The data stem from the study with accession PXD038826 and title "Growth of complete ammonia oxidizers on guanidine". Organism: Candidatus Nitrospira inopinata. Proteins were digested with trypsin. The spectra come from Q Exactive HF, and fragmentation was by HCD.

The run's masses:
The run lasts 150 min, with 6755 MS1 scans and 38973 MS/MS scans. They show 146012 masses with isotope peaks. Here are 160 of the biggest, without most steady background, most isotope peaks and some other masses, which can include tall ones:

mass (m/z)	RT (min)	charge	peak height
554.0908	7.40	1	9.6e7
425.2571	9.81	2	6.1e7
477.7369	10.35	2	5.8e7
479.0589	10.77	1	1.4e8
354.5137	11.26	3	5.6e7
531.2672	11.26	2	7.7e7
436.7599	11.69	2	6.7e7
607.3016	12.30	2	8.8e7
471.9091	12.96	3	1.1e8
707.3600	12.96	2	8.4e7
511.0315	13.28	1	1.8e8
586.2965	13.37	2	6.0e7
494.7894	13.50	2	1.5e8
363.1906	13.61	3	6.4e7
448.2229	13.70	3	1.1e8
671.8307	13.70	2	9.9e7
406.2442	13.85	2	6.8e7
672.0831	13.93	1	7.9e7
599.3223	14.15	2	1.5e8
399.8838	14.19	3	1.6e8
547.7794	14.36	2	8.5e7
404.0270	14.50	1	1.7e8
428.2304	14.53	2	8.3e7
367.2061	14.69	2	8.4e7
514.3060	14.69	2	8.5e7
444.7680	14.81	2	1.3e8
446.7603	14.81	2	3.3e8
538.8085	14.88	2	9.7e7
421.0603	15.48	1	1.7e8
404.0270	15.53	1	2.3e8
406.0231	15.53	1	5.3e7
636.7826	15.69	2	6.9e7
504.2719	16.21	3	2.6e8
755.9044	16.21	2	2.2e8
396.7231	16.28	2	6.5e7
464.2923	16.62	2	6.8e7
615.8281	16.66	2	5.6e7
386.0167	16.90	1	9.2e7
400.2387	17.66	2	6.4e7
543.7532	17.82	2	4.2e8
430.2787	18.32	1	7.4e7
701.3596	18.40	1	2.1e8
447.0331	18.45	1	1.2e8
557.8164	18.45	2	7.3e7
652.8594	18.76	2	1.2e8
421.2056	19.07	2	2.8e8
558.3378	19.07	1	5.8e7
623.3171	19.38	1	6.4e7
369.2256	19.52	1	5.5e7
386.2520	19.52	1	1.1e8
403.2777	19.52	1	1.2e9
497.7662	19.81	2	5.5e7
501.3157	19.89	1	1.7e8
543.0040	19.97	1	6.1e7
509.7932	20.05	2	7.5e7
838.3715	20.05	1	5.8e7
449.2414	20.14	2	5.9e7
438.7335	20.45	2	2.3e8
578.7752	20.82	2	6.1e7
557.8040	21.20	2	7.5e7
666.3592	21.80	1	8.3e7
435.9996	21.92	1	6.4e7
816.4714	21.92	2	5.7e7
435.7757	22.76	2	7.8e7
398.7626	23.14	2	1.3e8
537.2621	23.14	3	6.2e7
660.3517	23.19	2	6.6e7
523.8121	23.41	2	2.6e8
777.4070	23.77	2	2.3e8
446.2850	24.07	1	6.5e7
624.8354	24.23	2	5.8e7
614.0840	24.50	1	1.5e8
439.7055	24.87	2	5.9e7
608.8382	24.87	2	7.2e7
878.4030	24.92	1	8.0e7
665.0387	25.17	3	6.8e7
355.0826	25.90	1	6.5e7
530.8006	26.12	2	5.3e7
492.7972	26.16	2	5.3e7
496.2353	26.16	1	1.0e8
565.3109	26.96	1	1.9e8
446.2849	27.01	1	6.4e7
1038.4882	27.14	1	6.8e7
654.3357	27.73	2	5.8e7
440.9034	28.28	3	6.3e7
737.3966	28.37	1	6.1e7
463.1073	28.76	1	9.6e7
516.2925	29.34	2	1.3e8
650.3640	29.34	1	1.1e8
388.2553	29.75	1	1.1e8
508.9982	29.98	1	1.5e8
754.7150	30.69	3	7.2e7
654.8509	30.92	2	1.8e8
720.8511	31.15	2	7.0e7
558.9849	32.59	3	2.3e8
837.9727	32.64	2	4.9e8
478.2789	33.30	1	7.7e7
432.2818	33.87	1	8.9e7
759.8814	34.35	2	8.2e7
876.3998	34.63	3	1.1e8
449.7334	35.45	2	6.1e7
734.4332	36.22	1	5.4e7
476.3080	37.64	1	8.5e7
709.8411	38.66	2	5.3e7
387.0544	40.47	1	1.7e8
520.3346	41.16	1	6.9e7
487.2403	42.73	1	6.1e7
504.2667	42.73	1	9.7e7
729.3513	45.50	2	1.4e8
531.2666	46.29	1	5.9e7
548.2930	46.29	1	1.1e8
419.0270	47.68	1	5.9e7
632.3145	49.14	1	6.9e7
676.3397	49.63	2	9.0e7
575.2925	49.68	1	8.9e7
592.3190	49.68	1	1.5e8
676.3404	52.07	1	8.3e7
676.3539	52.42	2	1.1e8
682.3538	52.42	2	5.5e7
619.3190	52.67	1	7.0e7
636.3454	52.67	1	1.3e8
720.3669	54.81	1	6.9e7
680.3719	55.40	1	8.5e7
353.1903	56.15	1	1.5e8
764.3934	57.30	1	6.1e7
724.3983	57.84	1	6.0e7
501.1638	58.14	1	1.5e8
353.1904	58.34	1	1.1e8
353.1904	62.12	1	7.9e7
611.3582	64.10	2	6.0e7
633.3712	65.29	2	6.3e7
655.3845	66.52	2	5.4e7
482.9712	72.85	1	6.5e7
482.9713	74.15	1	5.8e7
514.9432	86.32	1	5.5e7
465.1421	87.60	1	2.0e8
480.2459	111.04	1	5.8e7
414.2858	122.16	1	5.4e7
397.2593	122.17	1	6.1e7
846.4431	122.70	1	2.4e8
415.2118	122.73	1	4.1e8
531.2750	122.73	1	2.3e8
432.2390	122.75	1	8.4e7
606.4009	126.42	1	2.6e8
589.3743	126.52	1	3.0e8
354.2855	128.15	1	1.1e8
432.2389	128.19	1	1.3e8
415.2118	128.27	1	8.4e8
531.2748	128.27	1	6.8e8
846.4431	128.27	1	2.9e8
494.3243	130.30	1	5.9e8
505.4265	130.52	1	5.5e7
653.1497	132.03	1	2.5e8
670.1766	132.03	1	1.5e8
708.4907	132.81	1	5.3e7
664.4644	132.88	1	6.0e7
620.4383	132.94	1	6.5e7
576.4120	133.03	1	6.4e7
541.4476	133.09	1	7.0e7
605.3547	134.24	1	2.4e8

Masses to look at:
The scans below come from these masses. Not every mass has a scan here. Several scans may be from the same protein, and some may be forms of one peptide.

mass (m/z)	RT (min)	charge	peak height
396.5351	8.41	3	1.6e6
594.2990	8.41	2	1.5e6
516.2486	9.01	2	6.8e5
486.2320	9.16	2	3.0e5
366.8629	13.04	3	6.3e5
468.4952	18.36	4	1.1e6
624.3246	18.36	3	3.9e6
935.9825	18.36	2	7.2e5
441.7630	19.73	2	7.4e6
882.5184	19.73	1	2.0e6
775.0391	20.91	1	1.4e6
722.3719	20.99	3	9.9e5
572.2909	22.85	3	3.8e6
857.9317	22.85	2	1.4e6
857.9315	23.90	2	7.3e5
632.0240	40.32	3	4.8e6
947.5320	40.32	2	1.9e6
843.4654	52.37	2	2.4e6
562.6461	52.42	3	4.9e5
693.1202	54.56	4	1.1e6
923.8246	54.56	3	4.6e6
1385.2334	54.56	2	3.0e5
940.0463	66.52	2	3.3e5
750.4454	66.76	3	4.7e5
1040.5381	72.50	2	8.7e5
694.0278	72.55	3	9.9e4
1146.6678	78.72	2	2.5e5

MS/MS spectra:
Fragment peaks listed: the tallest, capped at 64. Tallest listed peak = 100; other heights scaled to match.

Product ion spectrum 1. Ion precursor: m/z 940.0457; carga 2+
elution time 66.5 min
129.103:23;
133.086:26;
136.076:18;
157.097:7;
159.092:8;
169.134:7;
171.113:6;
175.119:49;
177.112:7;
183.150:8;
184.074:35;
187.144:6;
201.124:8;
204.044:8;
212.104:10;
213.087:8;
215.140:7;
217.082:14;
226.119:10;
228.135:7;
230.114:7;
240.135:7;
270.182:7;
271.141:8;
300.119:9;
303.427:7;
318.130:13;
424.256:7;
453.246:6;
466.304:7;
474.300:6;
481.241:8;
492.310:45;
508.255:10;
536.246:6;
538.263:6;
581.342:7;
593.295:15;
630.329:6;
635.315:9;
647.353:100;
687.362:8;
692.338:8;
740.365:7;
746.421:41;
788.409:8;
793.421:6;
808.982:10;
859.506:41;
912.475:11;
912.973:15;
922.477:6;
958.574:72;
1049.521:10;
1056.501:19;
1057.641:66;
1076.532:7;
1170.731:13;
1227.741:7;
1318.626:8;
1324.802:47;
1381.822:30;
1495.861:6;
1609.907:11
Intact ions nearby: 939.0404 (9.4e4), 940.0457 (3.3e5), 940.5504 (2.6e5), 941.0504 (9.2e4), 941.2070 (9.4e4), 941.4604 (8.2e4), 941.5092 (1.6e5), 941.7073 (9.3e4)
Peptide call: GVIGGNGPGLVVIVPFIDR
Conf.: 99%
Protein: Protein QmcA (NITINOP_1306, A0A0S4KSJ5, Candidatus Nitrospira)
Interpreted peaks: a2 = 129.10; b2 = 157.10; internal-IG = 171.11; y1 = 175.12; internal-GPG = 212.10; internal-IGG = 228.14; b3 = 270.18; internal-PGLVV = 466.30; b6-17 = 481.24; b7-17 = 538.26; y5-17 = 630.33; b8-17 = 635.32; y5 = 647.35; b9-17 = 692.34; y6 = 746.42; y7 = 859.51; y8 = 958.57; y9 = 1057.64; y10 = 1170.73; y11 = 1227.74; y12 = 1324.80; y13 = 1381.82; y14 = 1495.86; y16 = 1609.91

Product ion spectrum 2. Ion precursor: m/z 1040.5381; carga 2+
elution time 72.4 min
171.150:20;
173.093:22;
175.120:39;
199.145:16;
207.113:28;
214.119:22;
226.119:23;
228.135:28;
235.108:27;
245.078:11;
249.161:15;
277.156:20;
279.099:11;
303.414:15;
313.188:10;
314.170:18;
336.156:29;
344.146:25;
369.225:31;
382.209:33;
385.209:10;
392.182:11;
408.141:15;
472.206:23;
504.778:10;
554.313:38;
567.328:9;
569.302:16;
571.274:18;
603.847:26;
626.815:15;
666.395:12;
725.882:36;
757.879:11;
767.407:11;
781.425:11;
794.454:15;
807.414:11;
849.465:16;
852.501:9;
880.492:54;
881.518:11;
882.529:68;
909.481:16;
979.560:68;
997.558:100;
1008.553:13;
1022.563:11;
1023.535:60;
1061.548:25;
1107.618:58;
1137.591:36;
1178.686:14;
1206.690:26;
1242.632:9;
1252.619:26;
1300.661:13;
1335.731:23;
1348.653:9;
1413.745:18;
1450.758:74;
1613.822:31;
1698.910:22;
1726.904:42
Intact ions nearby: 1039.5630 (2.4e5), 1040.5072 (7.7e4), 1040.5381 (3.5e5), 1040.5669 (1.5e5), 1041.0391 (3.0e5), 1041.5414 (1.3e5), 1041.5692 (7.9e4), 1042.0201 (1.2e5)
Peptide call: VVDPERAIVQVEDYLYAT
Conf.: 99%
Protein: Protein QmcA (NITINOP_1306, A0A0S4KSJ5, Candidatus Nitrospira)
Interpreted peaks: a2 = 171.15; y2-18 = 173.09; b2 = 199.15; b3 = 314.17; y3-18 = 336.16; internal-VED = 344.15; internal-DYL = 392.18; internal-EDY = 408.14; internal-QVED = 472.21; b10^2 = 554.31; internal-PERAI = 567.33; b11^2 = 603.85; internal-PERAIV = 666.40; b13^2 = 725.88; b7 = 767.41; b14^2 = 807.41; a8 = 852.50; b8 = 880.49; b9 = 979.56; b10 = 1107.62; a11 = 1178.69; b11 = 1206.69; b12 = 1335.73; b13 = 1450.76; b14 = 1613.82; a15 = 1698.91; b15 = 1726.90

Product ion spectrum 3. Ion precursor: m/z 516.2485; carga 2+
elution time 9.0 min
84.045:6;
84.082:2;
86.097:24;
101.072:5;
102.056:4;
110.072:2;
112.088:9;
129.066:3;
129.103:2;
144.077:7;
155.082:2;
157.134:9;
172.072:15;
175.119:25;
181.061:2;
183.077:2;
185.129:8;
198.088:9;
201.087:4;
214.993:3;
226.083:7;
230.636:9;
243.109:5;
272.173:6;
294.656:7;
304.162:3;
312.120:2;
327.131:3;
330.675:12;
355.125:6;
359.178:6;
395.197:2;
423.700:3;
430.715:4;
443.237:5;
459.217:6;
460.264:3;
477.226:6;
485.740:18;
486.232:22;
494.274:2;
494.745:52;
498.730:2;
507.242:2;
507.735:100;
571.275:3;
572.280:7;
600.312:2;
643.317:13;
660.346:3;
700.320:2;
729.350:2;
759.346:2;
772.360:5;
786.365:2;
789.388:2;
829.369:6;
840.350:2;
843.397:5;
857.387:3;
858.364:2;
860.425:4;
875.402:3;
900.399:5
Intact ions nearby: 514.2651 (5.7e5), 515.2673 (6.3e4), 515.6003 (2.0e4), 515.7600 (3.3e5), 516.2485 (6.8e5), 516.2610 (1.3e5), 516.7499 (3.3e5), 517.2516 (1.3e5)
Peptide call: [+43.0058]-QAEAERER
Conf.: 85%
Next best: something unlisted (15%)
Protein: Protein QmcA (NITINOP_1306, A0A0S4KSJ5, Candidatus Nitrospira)
Interpreted peaks: imm(E-18) = 84.05; imm(Q) = 101.07; imm(E) = 102.06; imm(R-17) = 112.09; a1 = 144.08; b1 = 172.07; y1 = 175.12; internal-AE-18 = 183.08; internal-AE = 201.09; b2-17 = 226.08; b2 = 243.11; y2 = 304.16; y5^2 = 330.68; b3-17 = 355.13; y6^2 = 395.20; y7^2 = 430.72; y3-17 = 443.24; y3 = 460.26; internal-EAER = 486.23; prec-18^2 = 507.24; prec-17^2 = 507.74; y4-17 = 572.28; y5-17 = 643.32; y5 = 660.35; y6-17 = 772.36; y6 = 789.39; b7-17 = 840.35; y7-17 = 843.40; y7 = 860.43

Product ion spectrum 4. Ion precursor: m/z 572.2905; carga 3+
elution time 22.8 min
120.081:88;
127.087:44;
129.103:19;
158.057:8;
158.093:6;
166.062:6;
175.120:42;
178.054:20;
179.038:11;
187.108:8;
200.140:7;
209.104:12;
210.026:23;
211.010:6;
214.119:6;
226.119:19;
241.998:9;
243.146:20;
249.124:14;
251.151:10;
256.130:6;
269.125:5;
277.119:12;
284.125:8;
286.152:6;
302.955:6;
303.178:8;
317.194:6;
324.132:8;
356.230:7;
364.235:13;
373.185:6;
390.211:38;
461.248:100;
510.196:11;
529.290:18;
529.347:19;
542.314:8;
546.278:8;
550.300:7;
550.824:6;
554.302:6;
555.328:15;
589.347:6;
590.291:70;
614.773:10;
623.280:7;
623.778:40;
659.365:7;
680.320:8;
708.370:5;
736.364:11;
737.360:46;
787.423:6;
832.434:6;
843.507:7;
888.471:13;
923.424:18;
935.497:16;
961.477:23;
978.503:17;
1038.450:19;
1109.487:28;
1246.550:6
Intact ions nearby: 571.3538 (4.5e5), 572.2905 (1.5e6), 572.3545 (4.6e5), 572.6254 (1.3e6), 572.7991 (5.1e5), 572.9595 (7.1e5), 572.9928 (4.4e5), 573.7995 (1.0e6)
Peptide call: AK[+43.0058]IIHADGEFEASQR
Conf.: 80%
Next best: [+43.0058]-AKIIHADGEFEASQR (5%)
The fragments leave the site open.
Protein: Protein QmcA (NITINOP_1306, A0A0S4KSJ5, Candidatus Nitrospira)
Interpreted peaks, assuming the first: imm(F) = 120.08; y1-17 = 158.09; y1 = 175.12; internal-HA = 209.10; b2-17 = 226.12; b2 = 243.15; internal-EF-28 = 249.12; internal-IH = 251.15; internal-EF = 277.12; y2-17 = 286.15; y2 = 303.18; internal-HAD = 324.13; b3 = 356.23; internal-IIH = 364.24; y3-17 = 373.19; y3 = 390.21; y4 = 461.25; b5-17 = 589.35; y5 = 590.29; y11-18^2 = 614.77; y11^2 = 623.78; y12^2 = 680.32; y6 = 737.36; b8-17 = 832.43; y8 = 923.42; b9-17 = 961.48; b9 = 978.50; y9 = 1038.45; y10 = 1109.49; y11 = 1246.55

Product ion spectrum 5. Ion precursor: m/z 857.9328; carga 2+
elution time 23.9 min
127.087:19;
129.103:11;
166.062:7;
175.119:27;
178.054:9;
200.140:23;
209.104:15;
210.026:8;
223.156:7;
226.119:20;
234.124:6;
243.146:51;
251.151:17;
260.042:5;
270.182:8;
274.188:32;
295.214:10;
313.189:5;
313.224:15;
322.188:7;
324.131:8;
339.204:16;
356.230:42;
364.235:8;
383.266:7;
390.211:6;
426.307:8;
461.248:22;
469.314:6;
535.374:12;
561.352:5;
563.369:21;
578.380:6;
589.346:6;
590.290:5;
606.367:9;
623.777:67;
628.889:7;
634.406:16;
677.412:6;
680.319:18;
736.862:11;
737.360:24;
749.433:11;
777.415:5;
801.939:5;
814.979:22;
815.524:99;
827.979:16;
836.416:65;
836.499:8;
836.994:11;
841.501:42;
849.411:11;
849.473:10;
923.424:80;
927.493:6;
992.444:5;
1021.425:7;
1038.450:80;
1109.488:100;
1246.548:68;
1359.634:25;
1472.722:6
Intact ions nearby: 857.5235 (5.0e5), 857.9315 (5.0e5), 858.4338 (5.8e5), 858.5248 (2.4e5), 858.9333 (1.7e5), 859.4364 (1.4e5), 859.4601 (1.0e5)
Peptide call: AK[+43.0058]IIHADGEFEASQR
Conf.: 75%
Next best: [+43.0058]-AKIIHADGEFEASQR (15%)
The fragments leave the site open.
Protein: Protein QmcA (NITINOP_1306, A0A0S4KSJ5, Candidatus Nitrospira)
Interpreted peaks, assuming the first: y1 = 175.12; internal-HA = 209.10; internal-IH-28 = 223.16; b2-17 = 226.12; b2 = 243.15; internal-IH = 251.15; internal-IHA = 322.19; internal-HAD = 324.13; b3-17 = 339.20; b3 = 356.23; internal-IIH = 364.24; y3 = 390.21; y4 = 461.25; b4 = 469.31; b5-17 = 589.35; y5 = 590.29; y11^2 = 623.78; b6 = 677.41; y12^2 = 680.32; y13^2 = 736.86; y6 = 737.36; prec-17^2 = 849.41; y8 = 923.42; y9-17 = 1021.43; y9 = 1038.45; y10 = 1109.49; y11 = 1246.55; y12 = 1359.63; y13 = 1472.72

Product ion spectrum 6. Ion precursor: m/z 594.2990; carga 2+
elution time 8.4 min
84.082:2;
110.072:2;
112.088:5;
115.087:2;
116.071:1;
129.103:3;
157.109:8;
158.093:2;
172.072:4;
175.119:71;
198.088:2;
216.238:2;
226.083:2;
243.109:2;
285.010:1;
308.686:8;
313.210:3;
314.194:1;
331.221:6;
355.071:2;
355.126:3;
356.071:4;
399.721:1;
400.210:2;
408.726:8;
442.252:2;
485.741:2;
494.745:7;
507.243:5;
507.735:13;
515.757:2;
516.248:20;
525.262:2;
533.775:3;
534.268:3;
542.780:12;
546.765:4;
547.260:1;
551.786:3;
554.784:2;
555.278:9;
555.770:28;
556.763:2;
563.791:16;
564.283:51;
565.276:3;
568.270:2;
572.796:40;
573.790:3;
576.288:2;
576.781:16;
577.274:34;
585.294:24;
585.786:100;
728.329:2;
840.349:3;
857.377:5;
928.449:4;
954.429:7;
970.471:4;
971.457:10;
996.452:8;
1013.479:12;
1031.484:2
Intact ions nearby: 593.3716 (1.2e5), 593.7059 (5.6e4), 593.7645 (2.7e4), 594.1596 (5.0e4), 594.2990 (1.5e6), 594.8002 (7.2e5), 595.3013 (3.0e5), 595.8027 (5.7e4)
Relative to scan 3, this peptide measures about 156.10 Da heavier. Shared peaks include scan 3's b1, b2 and y1. Shifted by that mass, divided by the ion's charge: scan 3's y5^2 to 408.73 (y6^2 here).
Peptide call: [+43.0058]-QAEAERERR
Conf.: 85%
Next best: something unlisted (15%)
Protein: Protein QmcA (NITINOP_1306, A0A0S4KSJ5, Candidatus Nitrospira)
Interpreted peaks: imm(R-17) = 112.09; y1-18 = 157.11; y1-17 = 158.09; b1 = 172.07; y1 = 175.12; b2-17 = 226.08; b2 = 243.11; y4^2 = 308.69; y2-18 = 313.21; y2-17 = 314.19; y2 = 331.22; b3-17 = 355.13; y6-18^2 = 399.72; y6-17^2 = 400.21; y6^2 = 408.73; y3-18 = 442.25; b8^2 = 507.24; prec-18^2 = 585.29; prec-17^2 = 585.79; b6 = 728.33; b7-17 = 840.35; b7 = 857.38; b8-17 = 996.45; b8 = 1013.48

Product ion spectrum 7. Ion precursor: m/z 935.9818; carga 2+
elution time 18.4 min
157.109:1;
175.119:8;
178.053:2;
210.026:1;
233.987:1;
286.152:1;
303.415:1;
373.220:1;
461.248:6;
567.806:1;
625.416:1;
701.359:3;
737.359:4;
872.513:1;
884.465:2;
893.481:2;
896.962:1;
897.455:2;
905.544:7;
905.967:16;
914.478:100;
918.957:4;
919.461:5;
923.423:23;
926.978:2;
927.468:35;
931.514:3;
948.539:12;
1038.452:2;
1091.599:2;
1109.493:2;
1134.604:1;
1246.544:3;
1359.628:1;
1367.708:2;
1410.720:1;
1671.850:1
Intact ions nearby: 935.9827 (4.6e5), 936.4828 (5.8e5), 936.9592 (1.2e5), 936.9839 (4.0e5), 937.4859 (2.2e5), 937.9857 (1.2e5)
Peptide call: RAK[+43.0058]IIHADGEFEASQR
Conf.: 45%
Next best: [+43.0058]-RAKIIHADGEFEASQR (40%); something unlisted (15%)
The fragments leave the site open.
Protein: Protein QmcA (NITINOP_1306, A0A0S4KSJ5, Candidatus Nitrospira)
Interpreted peaks, assuming the first: y1-18 = 157.11; y1 = 175.12; y2-17 = 286.15; y4 = 461.25; b10^2 = 567.81; b5 = 625.42; y6 = 737.36; y8 = 923.42; prec-18^2 = 926.98; prec-17^2 = 927.47; b8-17 = 931.51; b8 = 948.54; y9 = 1038.45; y10 = 1109.49; b10 = 1134.60; y11 = 1246.54; y12 = 1359.63; b12 = 1410.72

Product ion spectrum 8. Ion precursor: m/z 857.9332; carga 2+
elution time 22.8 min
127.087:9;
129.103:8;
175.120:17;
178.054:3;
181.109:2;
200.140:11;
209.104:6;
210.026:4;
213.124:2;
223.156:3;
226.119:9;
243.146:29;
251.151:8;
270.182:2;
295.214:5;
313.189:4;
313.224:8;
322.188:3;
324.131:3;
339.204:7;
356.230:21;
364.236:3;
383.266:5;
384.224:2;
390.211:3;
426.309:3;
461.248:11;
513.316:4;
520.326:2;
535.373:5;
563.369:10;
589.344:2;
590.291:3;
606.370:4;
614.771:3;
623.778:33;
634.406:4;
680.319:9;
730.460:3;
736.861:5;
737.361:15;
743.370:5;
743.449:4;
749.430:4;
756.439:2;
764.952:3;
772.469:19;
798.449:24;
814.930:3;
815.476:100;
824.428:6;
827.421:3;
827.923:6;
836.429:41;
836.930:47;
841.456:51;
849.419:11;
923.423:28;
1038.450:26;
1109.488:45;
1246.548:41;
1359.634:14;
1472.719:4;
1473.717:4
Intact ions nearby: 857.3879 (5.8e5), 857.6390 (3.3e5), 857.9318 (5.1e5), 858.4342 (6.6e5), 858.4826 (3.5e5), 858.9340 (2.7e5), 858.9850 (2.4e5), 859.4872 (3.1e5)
Peptide call: AK[+43.0058]IIHADGEFEASQR
Conf.: 45%
Next best: [+43.0058]-AKIIHADGEFEASQR (40%); something unlisted (15%)
The fragments leave the site open.
Protein: Protein QmcA (NITINOP_1306, A0A0S4KSJ5, Candidatus Nitrospira)
Interpreted peaks, assuming the first: y1 = 175.12; internal-HA-28 = 181.11; internal-HA = 209.10; internal-IH-28 = 223.16; b2-17 = 226.12; b2 = 243.15; internal-IH = 251.15; internal-IHA = 322.19; internal-HAD = 324.13; b3-17 = 339.20; b3 = 356.23; internal-IIH = 364.24; y3 = 390.21; y4 = 461.25; b5-17 = 589.34; y5 = 590.29; b5 = 606.37; y11-18^2 = 614.77; y11^2 = 623.78; y12^2 = 680.32; y13^2 = 736.86; y6 = 737.36; prec-17^2 = 849.42; y8 = 923.42; y9 = 1038.45; y10 = 1109.49; y11 = 1246.55; y12 = 1359.63; y13 = 1472.72; y13+i = 1473.72

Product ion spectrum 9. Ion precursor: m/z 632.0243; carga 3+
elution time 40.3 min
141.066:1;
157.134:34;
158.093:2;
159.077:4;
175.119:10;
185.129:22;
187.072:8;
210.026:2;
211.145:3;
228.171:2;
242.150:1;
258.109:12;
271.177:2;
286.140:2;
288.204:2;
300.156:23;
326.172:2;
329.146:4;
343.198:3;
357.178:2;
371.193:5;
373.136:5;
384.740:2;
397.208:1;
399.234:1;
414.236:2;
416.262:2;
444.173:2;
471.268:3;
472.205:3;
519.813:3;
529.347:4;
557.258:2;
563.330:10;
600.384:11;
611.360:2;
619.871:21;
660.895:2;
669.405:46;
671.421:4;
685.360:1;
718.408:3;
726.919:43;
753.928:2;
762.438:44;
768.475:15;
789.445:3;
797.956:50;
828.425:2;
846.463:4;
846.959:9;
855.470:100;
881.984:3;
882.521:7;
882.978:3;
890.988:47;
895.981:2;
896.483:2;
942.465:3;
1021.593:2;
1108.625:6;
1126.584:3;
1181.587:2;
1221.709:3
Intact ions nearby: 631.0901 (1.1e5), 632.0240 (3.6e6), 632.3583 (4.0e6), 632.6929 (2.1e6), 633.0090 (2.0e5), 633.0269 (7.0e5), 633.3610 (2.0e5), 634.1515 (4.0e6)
Peptide call: LADAADVISRNPAALQLR
Conf.: 99%
Protein: Protein QmcA (NITINOP_1306, A0A0S4KSJ5, Candidatus Nitrospira)
Interpreted peaks: a2 = 157.13; y1-17 = 158.09; internal-AD-28 = 159.08; y1 = 175.12; b2 = 185.13; internal-AD = 187.07; internal-LQ = 242.15; internal-ADA = 258.11; y2-17 = 271.18; internal-ADV = 286.14; y2 = 288.20; b3 = 300.16; internal-ADAA = 329.15; a4 = 343.20; internal-AADV = 357.18; b4 = 371.19; internal-DAAD = 373.14; y7^2 = 384.74; y3-17 = 399.23; y3 = 416.26; internal-ISRN = 471.27; y9^2 = 519.81; y4 = 529.35; b6 = 557.26; y10^2 = 563.33; y5 = 600.38; y11-17^2 = 611.36; y11^2 = 619.87; y12-17^2 = 660.90; y12^2 = 669.41; y6 = 671.42; y13-17^2 = 718.41; y13^2 = 726.92; y14-17^2 = 753.93; y14^2 = 762.44; y7 = 768.48; y15-17^2 = 789.45; y15^2 = 797.96; y16-18^2 = 846.46; y16-17^2 = 846.96; y16^2 = 855.47; y17-18^2 = 881.98; y8 = 882.52; y17^2 = 890.99; y9-17 = 1021.59; y10-17 = 1108.63; b11 = 1126.58; y11-17 = 1221.71

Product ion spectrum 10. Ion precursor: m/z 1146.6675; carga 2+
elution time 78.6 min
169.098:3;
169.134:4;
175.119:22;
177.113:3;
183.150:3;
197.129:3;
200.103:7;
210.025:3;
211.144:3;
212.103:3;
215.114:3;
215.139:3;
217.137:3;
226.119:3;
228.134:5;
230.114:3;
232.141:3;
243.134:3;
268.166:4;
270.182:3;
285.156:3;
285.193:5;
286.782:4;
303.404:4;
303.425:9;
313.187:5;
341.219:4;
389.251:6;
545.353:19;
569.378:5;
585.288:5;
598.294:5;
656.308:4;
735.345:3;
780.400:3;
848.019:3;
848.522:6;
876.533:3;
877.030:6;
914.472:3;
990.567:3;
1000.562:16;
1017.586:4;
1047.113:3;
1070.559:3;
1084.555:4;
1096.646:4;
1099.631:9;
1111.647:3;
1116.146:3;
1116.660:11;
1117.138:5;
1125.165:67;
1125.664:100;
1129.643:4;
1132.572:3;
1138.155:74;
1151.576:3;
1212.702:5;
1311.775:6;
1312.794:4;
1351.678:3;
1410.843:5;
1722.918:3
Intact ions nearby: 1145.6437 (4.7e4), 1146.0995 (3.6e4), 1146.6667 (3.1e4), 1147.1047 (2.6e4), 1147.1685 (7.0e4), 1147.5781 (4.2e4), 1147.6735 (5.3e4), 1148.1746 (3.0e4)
Peptide call: [+43.0058]-GVIGGNGPGLVVIVPFIDRLTR
Conf.: 40%
Next best: something unlisted (60%)
Protein: Protein QmcA (NITINOP_1306, A0A0S4KSJ5, Candidatus Nitrospira), if the peptide is right
Interpreted peaks: internal-VP-28 = 169.13; y1 = 175.12; internal-VP = 197.13; b2 = 200.10; internal-GPG = 212.10; internal-LT = 215.14; internal-IGG = 228.13; internal-PGL = 268.17; internal-VIG = 270.18; a3 = 285.19; b3 = 313.19; y3 = 389.25; y4 = 545.35; b7 = 598.29; b9-17 = 735.35; y15^2 = 848.02; y15^2+i = 848.52; y16^2 = 876.53; y16^2+i = 877.03; y19^2 = 990.57; y8-17 = 1000.56; y8 = 1017.59; y20^2 = 1047.11; y21^2 = 1096.65; y9-17 = 1099.63; y9 = 1116.66; prec-17^2 = 1138.16; y10-17 = 1212.70; y11-17 = 1311.78; y12-17 = 1410.84

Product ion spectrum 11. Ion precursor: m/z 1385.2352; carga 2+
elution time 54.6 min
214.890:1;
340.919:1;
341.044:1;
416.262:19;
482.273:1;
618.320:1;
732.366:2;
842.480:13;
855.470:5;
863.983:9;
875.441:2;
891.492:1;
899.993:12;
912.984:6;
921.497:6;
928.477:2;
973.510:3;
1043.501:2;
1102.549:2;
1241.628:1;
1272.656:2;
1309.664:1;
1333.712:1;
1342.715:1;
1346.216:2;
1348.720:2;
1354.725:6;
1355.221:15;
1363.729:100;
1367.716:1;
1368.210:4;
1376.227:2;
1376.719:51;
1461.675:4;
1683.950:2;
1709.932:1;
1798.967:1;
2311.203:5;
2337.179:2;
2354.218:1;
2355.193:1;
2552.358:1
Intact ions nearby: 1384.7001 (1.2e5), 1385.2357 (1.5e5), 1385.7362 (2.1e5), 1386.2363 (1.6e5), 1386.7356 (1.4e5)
Peptide call: SVLGQSQLDDLLAK[+43.0058]REQINSDLQR
Conf.: 35%
Next best: something unlisted (65%)
Protein: Protein QmcA (NITINOP_1306, A0A0S4KSJ5, Candidatus Nitrospira), if the peptide is right
Interpreted peaks: y3 = 416.26; y5 = 618.32; y6 = 732.37; y14-17^2 = 855.47; y14^2 = 863.98; y15-17^2 = 912.98; y15^2 = 921.50; b9 = 928.48; y8 = 973.51; b10 = 1043.50; y9 = 1102.55; y10-17 = 1241.63; prec-18^2 = 1376.23; prec-17^2 = 1376.72; y14-17 = 1709.93; b21-17 = 2337.18; b21 = 2354.22

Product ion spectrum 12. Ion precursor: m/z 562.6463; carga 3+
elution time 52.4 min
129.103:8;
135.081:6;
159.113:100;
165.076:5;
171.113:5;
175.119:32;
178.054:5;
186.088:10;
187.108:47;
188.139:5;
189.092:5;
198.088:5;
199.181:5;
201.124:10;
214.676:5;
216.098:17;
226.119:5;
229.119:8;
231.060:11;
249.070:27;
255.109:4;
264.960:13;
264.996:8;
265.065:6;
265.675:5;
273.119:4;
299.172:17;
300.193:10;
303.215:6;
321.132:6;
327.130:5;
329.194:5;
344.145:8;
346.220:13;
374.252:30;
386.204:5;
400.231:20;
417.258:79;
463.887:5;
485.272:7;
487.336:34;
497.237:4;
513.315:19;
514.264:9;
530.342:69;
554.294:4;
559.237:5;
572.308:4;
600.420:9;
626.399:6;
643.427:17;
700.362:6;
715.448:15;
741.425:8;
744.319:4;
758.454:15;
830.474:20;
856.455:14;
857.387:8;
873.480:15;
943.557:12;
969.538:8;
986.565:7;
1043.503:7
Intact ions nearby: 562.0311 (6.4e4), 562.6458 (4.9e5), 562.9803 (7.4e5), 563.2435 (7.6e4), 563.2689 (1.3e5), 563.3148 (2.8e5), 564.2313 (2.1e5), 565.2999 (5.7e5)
Peptide call: SVLGQSQLDDLLAK[+43.0058]R
Conf.: 90%
Protein: Protein QmcA (NITINOP_1306, A0A0S4KSJ5, Candidatus Nitrospira)
Interpreted peaks: a2 = 159.11; internal-LG = 171.11; y1 = 175.12; internal-GQ = 186.09; b2 = 187.11; internal-QS-18 = 198.09; internal-LD-28 = 201.12; internal-QS = 216.10; internal-LD = 229.12; internal-DD = 231.06; internal-GQS-18 = 255.11; y4^2 = 265.68; internal-GQS = 273.12; internal-LGQ = 299.17; b3 = 300.19; y2-17 = 329.19; internal-LDD = 344.15; y2 = 346.22; internal-LGQS = 386.20; y3-17 = 400.23; y3 = 417.26; b5 = 485.27; y4-17 = 513.32; y4 = 530.34; b6-18 = 554.29; b6 = 572.31; y5-17 = 626.40; y5 = 643.43; b7 = 700.36; y6-17 = 741.43; y6 = 758.45; y7-17 = 856.46; y7 = 873.48; y8-17 = 969.54; y8 = 986.57; b10 = 1043.50

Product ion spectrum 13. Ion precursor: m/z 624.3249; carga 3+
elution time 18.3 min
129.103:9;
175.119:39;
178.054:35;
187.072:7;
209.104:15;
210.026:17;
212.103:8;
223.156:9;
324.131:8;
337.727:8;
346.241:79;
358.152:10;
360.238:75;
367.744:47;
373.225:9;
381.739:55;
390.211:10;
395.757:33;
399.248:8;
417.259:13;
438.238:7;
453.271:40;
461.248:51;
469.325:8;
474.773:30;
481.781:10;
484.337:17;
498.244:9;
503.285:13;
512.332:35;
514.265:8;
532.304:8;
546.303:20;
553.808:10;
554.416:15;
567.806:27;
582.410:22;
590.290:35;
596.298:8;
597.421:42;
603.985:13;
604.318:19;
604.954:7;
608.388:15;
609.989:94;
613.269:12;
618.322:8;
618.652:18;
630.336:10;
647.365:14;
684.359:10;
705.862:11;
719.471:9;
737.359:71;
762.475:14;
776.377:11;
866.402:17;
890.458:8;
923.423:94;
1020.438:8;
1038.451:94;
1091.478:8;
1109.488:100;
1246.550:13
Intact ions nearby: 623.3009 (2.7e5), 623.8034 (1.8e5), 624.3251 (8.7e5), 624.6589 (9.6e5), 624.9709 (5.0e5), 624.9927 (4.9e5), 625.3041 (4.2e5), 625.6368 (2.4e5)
Peptide call: RAK[+43.0058]IIHADGEFEASQR
Conf.: 80%
Next best: [+43.0058]-RAKIIHADGEFEASQR (5%)
The fragments leave the site open.
Protein: Protein QmcA (NITINOP_1306, A0A0S4KSJ5, Candidatus Nitrospira)
Interpreted peaks, assuming the first: y1 = 175.12; internal-AD = 187.07; internal-HA = 209.10; internal-HAD = 324.13; b6-17^2 = 373.23; b6^2 = 381.74; y3 = 390.21; b3 = 399.25; b7^2 = 417.26; y4 = 461.25; b8^2 = 474.77; a4 = 484.34; b9^2 = 503.29; b4 = 512.33; b10^2 = 567.81; y5 = 590.29; b5-17 = 608.39; prec-18^3 = 618.32; prec-17^3 = 618.65; b12^2 = 705.86; y6 = 737.36; b6 = 762.48; b14-17^2 = 776.38; y7 = 866.40; y8 = 923.42; y9-18 = 1020.44; y9 = 1038.45; y10-18 = 1091.48; y10 = 1109.49; y11 = 1246.55

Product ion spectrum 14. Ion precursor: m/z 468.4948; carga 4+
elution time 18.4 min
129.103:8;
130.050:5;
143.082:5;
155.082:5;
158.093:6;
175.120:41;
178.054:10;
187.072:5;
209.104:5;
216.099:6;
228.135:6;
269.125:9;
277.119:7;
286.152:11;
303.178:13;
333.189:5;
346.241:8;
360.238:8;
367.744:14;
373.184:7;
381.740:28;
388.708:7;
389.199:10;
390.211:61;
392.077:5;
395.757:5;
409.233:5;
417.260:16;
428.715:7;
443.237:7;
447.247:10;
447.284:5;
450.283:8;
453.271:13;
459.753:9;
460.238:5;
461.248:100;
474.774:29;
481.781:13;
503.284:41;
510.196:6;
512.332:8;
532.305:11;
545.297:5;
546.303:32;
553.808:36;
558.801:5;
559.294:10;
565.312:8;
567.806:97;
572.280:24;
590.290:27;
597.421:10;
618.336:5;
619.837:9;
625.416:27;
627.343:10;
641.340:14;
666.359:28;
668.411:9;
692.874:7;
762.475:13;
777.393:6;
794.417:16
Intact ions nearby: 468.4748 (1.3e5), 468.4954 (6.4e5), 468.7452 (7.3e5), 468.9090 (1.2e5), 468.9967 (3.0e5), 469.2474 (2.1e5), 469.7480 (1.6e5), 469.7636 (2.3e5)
Peptide call: RAK[+43.0058]IIHADGEFEASQR
Conf.: 60%
Next best: [+43.0058]-RAKIIHADGEFEASQR (25%); something unlisted (15%)
The fragments leave the site open.
Protein: Protein QmcA (NITINOP_1306, A0A0S4KSJ5, Candidatus Nitrospira)
Interpreted peaks, assuming the first: y1-17 = 158.09; y1 = 175.12; internal-AD = 187.07; internal-HA = 209.10; internal-SQ = 216.10; internal-EF = 277.12; y2-17 = 286.15; y2 = 303.18; y3-17 = 373.18; b6^2 = 381.74; y3 = 390.21; b7^2 = 417.26; y4-18 = 443.24; y4 = 461.25; b8^2 = 474.77; b9^2 = 503.28; b4 = 512.33; b10-18^2 = 558.80; b10-17^2 = 559.29; b10^2 = 567.81; y5 = 590.29; a5 = 597.42; b5 = 625.42; b11^2 = 641.34; b6 = 762.48

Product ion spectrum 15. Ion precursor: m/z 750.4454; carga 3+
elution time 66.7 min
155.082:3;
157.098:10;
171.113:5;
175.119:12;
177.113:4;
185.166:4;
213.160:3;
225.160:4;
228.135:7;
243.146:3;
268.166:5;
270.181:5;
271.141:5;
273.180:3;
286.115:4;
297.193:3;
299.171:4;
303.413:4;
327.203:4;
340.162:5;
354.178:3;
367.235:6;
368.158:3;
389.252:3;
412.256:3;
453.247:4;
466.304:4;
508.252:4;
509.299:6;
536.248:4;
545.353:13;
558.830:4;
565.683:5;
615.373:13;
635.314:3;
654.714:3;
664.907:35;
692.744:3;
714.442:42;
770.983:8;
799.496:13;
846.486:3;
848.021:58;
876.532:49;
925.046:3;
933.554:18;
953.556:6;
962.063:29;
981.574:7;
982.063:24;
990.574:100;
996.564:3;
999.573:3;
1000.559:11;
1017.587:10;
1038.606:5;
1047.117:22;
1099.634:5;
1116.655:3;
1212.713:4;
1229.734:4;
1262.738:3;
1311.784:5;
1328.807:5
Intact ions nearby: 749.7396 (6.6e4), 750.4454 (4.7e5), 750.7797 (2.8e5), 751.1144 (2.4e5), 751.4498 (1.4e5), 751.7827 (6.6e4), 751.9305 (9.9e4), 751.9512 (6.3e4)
Against scan 1, the neutral mass is about 370.24 Da heavier. Recurring here: scan 1's b2, b3 and y1. Moved by the same mass: scan 1's y5 to 1017.59 (y8 here), y6 to 1116.66 (y9 here), y7 to 1229.73 (y10 here), y8 to 1328.81 (y11 here).
Peptide call: GVIGGNGPGLVVIVPFIDRLTR
Conf.: 99%
Protein: Protein QmcA (NITINOP_1306, A0A0S4KSJ5, Candidatus Nitrospira)
Interpreted peaks: internal-GP = 155.08; b2 = 157.10; internal-IG = 171.11; y1 = 175.12; internal-VI-28 = 185.17; internal-VI = 213.16; internal-IGG = 228.14; internal-PGL = 268.17; b3 = 270.18; y4^2 = 273.18; internal-GGNG = 286.12; b4 = 327.20; internal-PGLV = 367.24; y3 = 389.25; internal-PGLVV = 466.30; y8^2 = 509.30; y4 = 545.35; y9^2 = 558.83; y10^2 = 615.37; b8-17 = 635.31; y11^2 = 664.91; y12^2 = 714.44; y13^2 = 770.98; y14^2 = 799.50; y15^2 = 848.02; y16^2 = 876.53; y17-17^2 = 925.05; y17^2 = 933.55; y18-17^2 = 953.56; y18^2 = 962.06; y19-18^2 = 981.57; y19-17^2 = 982.06; y19^2 = 990.57; y8-18 = 999.57; y8-17 = 1000.56; y8 = 1017.59; y20-17^2 = 1038.61; y20^2 = 1047.12; y9-17 = 1099.63; y9 = 1116.66; y10-17 = 1212.71; y10 = 1229.73; b15-18 = 1311.78; y11 = 1328.81

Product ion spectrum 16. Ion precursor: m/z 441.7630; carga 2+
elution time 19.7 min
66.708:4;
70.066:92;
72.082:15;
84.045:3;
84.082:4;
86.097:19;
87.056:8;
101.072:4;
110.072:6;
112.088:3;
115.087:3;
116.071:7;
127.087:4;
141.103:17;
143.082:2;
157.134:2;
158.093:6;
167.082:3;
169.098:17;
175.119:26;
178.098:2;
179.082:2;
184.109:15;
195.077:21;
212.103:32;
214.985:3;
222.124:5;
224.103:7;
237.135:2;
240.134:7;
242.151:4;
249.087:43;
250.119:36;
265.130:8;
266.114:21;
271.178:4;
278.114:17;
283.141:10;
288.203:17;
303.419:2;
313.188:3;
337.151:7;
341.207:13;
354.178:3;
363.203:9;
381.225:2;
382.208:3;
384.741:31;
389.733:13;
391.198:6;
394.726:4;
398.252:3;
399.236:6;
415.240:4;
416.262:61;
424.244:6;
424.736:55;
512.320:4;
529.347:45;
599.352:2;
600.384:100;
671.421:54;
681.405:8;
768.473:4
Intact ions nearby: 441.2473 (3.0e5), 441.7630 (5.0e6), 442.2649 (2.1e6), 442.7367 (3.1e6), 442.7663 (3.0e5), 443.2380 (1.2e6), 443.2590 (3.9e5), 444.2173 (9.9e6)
Against scan 9, this peptide measures about 1011.54 Da lighter. Shared peaks include that scan's y1, y2, y3, y4, y5, y6, y7 and y7^2.
Peptide call: NPAALQLR
Conf.: 99%
Protein: Protein QmcA (NITINOP_1306, A0A0S4KSJ5, Candidatus Nitrospira)
Interpreted peaks: imm(P) = 70.07; imm(Q-17) = 84.05; imm(L/I) = 86.10; a1 = 87.06; imm(Q) = 101.07; imm(R-17) = 112.09; internal-AA-28 = 115.09; internal-PA-28 = 141.10; internal-AA = 143.08; y1-17 = 158.09; internal-PA = 169.10; y1 = 175.12; a2 = 184.11; b2-17 = 195.08; b2 = 212.10; internal-PAA = 240.13; internal-LQ = 242.15; b3-18 = 265.13; b3-17 = 266.11; y2-17 = 271.18; b3 = 283.14; y2 = 288.20; internal-ALQ = 313.19; b4-17 = 337.15; b4 = 354.18; y7^2 = 384.74; y3-18 = 398.25; y3-17 = 399.24; y3 = 416.26; y4-17 = 512.32; y4 = 529.35; y5 = 600.38; y6 = 671.42; y7 = 768.47

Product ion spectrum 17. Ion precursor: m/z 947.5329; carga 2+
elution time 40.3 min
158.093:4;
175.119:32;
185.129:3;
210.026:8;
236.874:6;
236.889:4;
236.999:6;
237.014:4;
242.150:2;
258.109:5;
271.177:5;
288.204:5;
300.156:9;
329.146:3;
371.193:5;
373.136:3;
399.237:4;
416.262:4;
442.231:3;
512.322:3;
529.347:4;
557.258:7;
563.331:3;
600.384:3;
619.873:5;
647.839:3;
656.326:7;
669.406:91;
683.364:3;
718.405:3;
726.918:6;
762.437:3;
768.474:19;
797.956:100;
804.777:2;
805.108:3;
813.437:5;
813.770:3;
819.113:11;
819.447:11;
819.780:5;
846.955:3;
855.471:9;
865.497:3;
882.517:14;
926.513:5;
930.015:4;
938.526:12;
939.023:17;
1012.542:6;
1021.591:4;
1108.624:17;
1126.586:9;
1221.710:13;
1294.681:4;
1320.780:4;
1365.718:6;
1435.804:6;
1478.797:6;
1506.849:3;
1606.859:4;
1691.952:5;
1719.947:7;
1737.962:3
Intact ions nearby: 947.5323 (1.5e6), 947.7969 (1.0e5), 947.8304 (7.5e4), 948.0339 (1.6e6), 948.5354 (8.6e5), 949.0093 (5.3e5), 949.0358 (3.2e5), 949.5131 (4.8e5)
The same neutral mass as scan 9, in a different charge state and at about the same time. The peaks in common include that scan's y8, y10^2, y11^2, y12^2, y13^2, y14^2, y15^2 and y16^2.
Peptide call: LADAADVISRNPAALQLR
Conf.: 99%
Protein: Protein QmcA (NITINOP_1306, A0A0S4KSJ5, Candidatus Nitrospira)
Interpreted peaks: y1-17 = 158.09; y1 = 175.12; b2 = 185.13; internal-LQ = 242.15; internal-ADA = 258.11; y2-17 = 271.18; y2 = 288.20; b3 = 300.16; internal-ADAA = 329.15; b4 = 371.19; internal-DAAD = 373.14; y3-17 = 399.24; y3 = 416.26; b5 = 442.23; y4-17 = 512.32; y4 = 529.35; b6 = 557.26; y10^2 = 563.33; y5 = 600.38; y11^2 = 619.87; b13^2 = 647.84; b7 = 656.33; y12^2 = 669.41; b14^2 = 683.36; y13-17^2 = 718.41; y13^2 = 726.92; y14^2 = 762.44; y7 = 768.47; y15^2 = 797.96; y16-17^2 = 846.96; y16^2 = 855.47; y8-17 = 865.50; y8 = 882.52; prec-18^2 = 938.53; prec-17^2 = 939.02; b10 = 1012.54; y9-17 = 1021.59; y10-17 = 1108.62; b11 = 1126.59; y11-17 = 1221.71; b13 = 1294.68; y12-17 = 1320.78; b14 = 1365.72; y13-17 = 1435.80; b15 = 1478.80; y14-17 = 1506.85; b16 = 1606.86; a17 = 1691.95; b17 = 1719.95

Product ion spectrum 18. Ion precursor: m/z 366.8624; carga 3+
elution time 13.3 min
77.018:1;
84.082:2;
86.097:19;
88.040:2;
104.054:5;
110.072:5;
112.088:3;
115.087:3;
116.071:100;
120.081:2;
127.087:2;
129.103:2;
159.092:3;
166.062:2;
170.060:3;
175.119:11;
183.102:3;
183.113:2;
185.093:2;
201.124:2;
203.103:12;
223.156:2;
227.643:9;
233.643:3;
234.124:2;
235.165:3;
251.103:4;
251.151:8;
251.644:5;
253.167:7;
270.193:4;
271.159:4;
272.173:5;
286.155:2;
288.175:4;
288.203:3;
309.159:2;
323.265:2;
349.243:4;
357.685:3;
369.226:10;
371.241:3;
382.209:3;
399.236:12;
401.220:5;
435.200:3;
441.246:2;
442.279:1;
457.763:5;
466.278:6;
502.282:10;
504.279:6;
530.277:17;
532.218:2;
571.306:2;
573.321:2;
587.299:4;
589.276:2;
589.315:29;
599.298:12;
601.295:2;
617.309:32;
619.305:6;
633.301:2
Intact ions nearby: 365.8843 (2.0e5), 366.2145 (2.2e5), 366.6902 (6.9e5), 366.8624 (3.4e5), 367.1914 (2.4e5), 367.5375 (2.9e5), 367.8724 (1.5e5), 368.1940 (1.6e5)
Peptide call: DYRPTPPPR
Conf.: 80%
Next best: something unlisted (20%)
Protein: Putative CRISPR-associated protein (NITINOP_1054, A0A0S4KRR5, Candidatus Nitrospira), if the peptide is right
Interpreted peaks: a1 = 88.04; imm(R-17) = 112.09; y1 = 175.12; y4^2 = 233.64; a2 = 251.10; y2 = 272.17; y3 = 369.23; b3 = 435.20; y4 = 466.28; b5 = 633.30

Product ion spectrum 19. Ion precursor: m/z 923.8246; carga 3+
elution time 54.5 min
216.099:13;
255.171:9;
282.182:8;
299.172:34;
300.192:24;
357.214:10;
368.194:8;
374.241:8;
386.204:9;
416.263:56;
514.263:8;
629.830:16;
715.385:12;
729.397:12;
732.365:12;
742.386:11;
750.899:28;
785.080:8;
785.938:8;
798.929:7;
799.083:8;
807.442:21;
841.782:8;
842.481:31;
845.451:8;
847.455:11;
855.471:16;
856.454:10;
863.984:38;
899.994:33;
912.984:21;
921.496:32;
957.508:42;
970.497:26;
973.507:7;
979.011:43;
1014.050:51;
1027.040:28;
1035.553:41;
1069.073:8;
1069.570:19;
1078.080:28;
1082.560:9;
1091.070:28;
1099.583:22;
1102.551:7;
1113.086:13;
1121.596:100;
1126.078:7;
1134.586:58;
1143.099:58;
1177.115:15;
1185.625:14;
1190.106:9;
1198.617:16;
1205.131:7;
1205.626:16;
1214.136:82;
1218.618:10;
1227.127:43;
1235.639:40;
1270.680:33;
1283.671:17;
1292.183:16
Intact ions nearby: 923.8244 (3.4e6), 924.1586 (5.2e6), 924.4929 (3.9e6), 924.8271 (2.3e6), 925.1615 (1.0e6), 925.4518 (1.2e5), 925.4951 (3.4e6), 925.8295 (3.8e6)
Peptide call: SVLGQSQLDDLLAK[+43.0058]REQINSDLQR
Conf.: 85%
Next best: something unlisted (15%)
Protein: Protein QmcA (NITINOP_1306, A0A0S4KSJ5, Candidatus Nitrospira)
Interpreted peaks: internal-QS = 216.10; b3-18 = 282.18; internal-LGQ = 299.17; b3 = 300.19; b4 = 357.21; internal-LGQS = 386.20; y3 = 416.26; y4-17 = 514.26; y10^2 = 629.83; y11^2 = 715.39; y6 = 732.37; y12-17^2 = 742.39; y12^2 = 750.90; y13-17^2 = 798.93; y13^2 = 807.44; y7 = 845.45; y14-17^2 = 855.47; y14^2 = 863.98; y15-17^2 = 912.98; y15^2 = 921.50; y16-17^2 = 970.50; y8 = 973.51; y16^2 = 979.01; y17-17^2 = 1027.04; y17^2 = 1035.55; y18-17^2 = 1091.07; y18^2 = 1099.58; y9 = 1102.55; y19-17^2 = 1134.59; y19^2 = 1143.10; y20-17^2 = 1198.62; y21-17^2 = 1227.13; y21^2 = 1235.64; y22-17^2 = 1283.67; y22^2 = 1292.18

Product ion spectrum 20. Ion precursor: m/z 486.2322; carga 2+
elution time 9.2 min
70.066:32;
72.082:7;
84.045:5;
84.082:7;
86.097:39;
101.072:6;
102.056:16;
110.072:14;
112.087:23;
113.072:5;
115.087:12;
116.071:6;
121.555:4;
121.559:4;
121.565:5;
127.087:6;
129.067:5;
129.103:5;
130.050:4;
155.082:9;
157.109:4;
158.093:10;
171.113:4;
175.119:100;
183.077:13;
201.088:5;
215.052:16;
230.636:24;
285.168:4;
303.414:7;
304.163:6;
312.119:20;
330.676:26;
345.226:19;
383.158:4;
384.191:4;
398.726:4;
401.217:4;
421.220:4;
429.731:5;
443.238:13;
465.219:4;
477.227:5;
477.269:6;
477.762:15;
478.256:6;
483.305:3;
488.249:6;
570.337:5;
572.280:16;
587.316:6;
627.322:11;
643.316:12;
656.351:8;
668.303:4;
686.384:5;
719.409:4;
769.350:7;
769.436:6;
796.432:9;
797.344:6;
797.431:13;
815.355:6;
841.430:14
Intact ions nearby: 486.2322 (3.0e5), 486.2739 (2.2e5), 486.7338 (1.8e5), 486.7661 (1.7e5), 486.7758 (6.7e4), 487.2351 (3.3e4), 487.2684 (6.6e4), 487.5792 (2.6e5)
Against scan 3, the neutral mass is about 60.03 Da lighter. Recurring here: scan 3's y1, y2 and y5^2. Moved by the same mass: scan 3's b2 to 183.08.
Peptide call: [-17.0265]-QAEAERER
Conf.: 75%
Next best: something unlisted (25%)
Protein: Protein QmcA (NITINOP_1306, A0A0S4KSJ5, Candidatus Nitrospira), if the peptide is right
Interpreted peaks: a1 = 84.05; imm(Q) = 101.07; imm(E) = 102.06; imm(R-17) = 112.09; a2 = 155.08; y1-18 = 157.11; y1-17 = 158.09; y1 = 175.12; b2 = 183.08; y2 = 304.16; b3 = 312.12; y5^2 = 330.68; b4 = 383.16; y3-17 = 443.24; prec-18^2 = 477.23; y4-17 = 572.28; y5-17 = 643.32; b6 = 668.30; a7 = 769.35; b7 = 797.34

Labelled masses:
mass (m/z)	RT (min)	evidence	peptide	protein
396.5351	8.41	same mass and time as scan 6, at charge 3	[+43.0058]-QAEAERERR	Protein QmcA (A0A0S4KSJ5)
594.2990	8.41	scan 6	[+43.0058]-QAEAERERR	Protein QmcA (A0A0S4KSJ5)
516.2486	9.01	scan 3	[+43.0058]-QAEAERER	Protein QmcA (A0A0S4KSJ5)
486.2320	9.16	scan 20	[-17.0265]-QAEAERER (uncertain)	Protein QmcA (A0A0S4KSJ5), if the peptide is right
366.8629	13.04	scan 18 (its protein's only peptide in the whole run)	DYRPTPPPR (uncertain)	Putative CRISPR-associated protein (A0A0S4KRR5), if the peptide is right (rests on one peptide)
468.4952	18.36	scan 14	RAK[+43.0058]IIHADGEFEASQR (site uncertain)	Protein QmcA (A0A0S4KSJ5)
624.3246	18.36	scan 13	RAK[+43.0058]IIHADGEFEASQR (site uncertain)	Protein QmcA (A0A0S4KSJ5)
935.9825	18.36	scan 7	RAK[+43.0058]IIHADGEFEASQR (site uncertain)	Protein QmcA (A0A0S4KSJ5)
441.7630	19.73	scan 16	NPAALQLR	Protein QmcA (A0A0S4KSJ5)
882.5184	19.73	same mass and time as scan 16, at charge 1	NPAALQLR	Protein QmcA (A0A0S4KSJ5)
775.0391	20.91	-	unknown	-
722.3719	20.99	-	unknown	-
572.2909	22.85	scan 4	AK[+43.0058]IIHADGEFEASQR (site uncertain)	Protein QmcA (A0A0S4KSJ5)
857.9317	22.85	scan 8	AK[+43.0058]IIHADGEFEASQR (site uncertain)	Protein QmcA (A0A0S4KSJ5)
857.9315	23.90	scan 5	AK[+43.0058]IIHADGEFEASQR (site uncertain)	Protein QmcA (A0A0S4KSJ5)
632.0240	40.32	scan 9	LADAADVISRNPAALQLR	Protein QmcA (A0A0S4KSJ5)
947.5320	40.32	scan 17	LADAADVISRNPAALQLR	Protein QmcA (A0A0S4KSJ5)
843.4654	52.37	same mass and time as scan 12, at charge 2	SVLGQSQLDDLLAK[+43.0058]R	Protein QmcA (A0A0S4KSJ5)
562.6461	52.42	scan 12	SVLGQSQLDDLLAK[+43.0058]R	Protein QmcA (A0A0S4KSJ5)
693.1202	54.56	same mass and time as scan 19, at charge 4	SVLGQSQLDDLLAK[+43.0058]REQINSDLQR	Protein QmcA (A0A0S4KSJ5)
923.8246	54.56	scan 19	SVLGQSQLDDLLAK[+43.0058]REQINSDLQR	Protein QmcA (A0A0S4KSJ5)
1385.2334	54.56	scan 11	SVLGQSQLDDLLAK[+43.0058]REQINSDLQR (only a guess)	Protein QmcA (A0A0S4KSJ5), if the peptide is right
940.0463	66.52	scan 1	GVIGGNGPGLVVIVPFIDR	Protein QmcA (A0A0S4KSJ5)
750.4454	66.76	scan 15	GVIGGNGPGLVVIVPFIDRLTR	Protein QmcA (A0A0S4KSJ5)
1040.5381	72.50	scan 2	VVDPERAIVQVEDYLYAT	Protein QmcA (A0A0S4KSJ5)
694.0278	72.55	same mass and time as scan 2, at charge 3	VVDPERAIVQVEDYLYAT	Protein QmcA (A0A0S4KSJ5)
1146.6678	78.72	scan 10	[+43.0058]-GVIGGNGPGLVVIVPFIDRLTR (only a guess)	Protein QmcA (A0A0S4KSJ5), if the peptide is right

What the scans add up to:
- Scans 1, 2, 3, 4, 5, 6, 7, 8, 9, 12, 13, 14, 15, 16, 17 and 19: 11 peptides of Protein QmcA (NITINOP_1306, A0A0S4KSJ5, Candidatus Nitrospira). These scans cover residues 42-63, 96-113, 123-146 and 180-221 of its 259 residues. Scans 10, 11 and 20 may belong here too.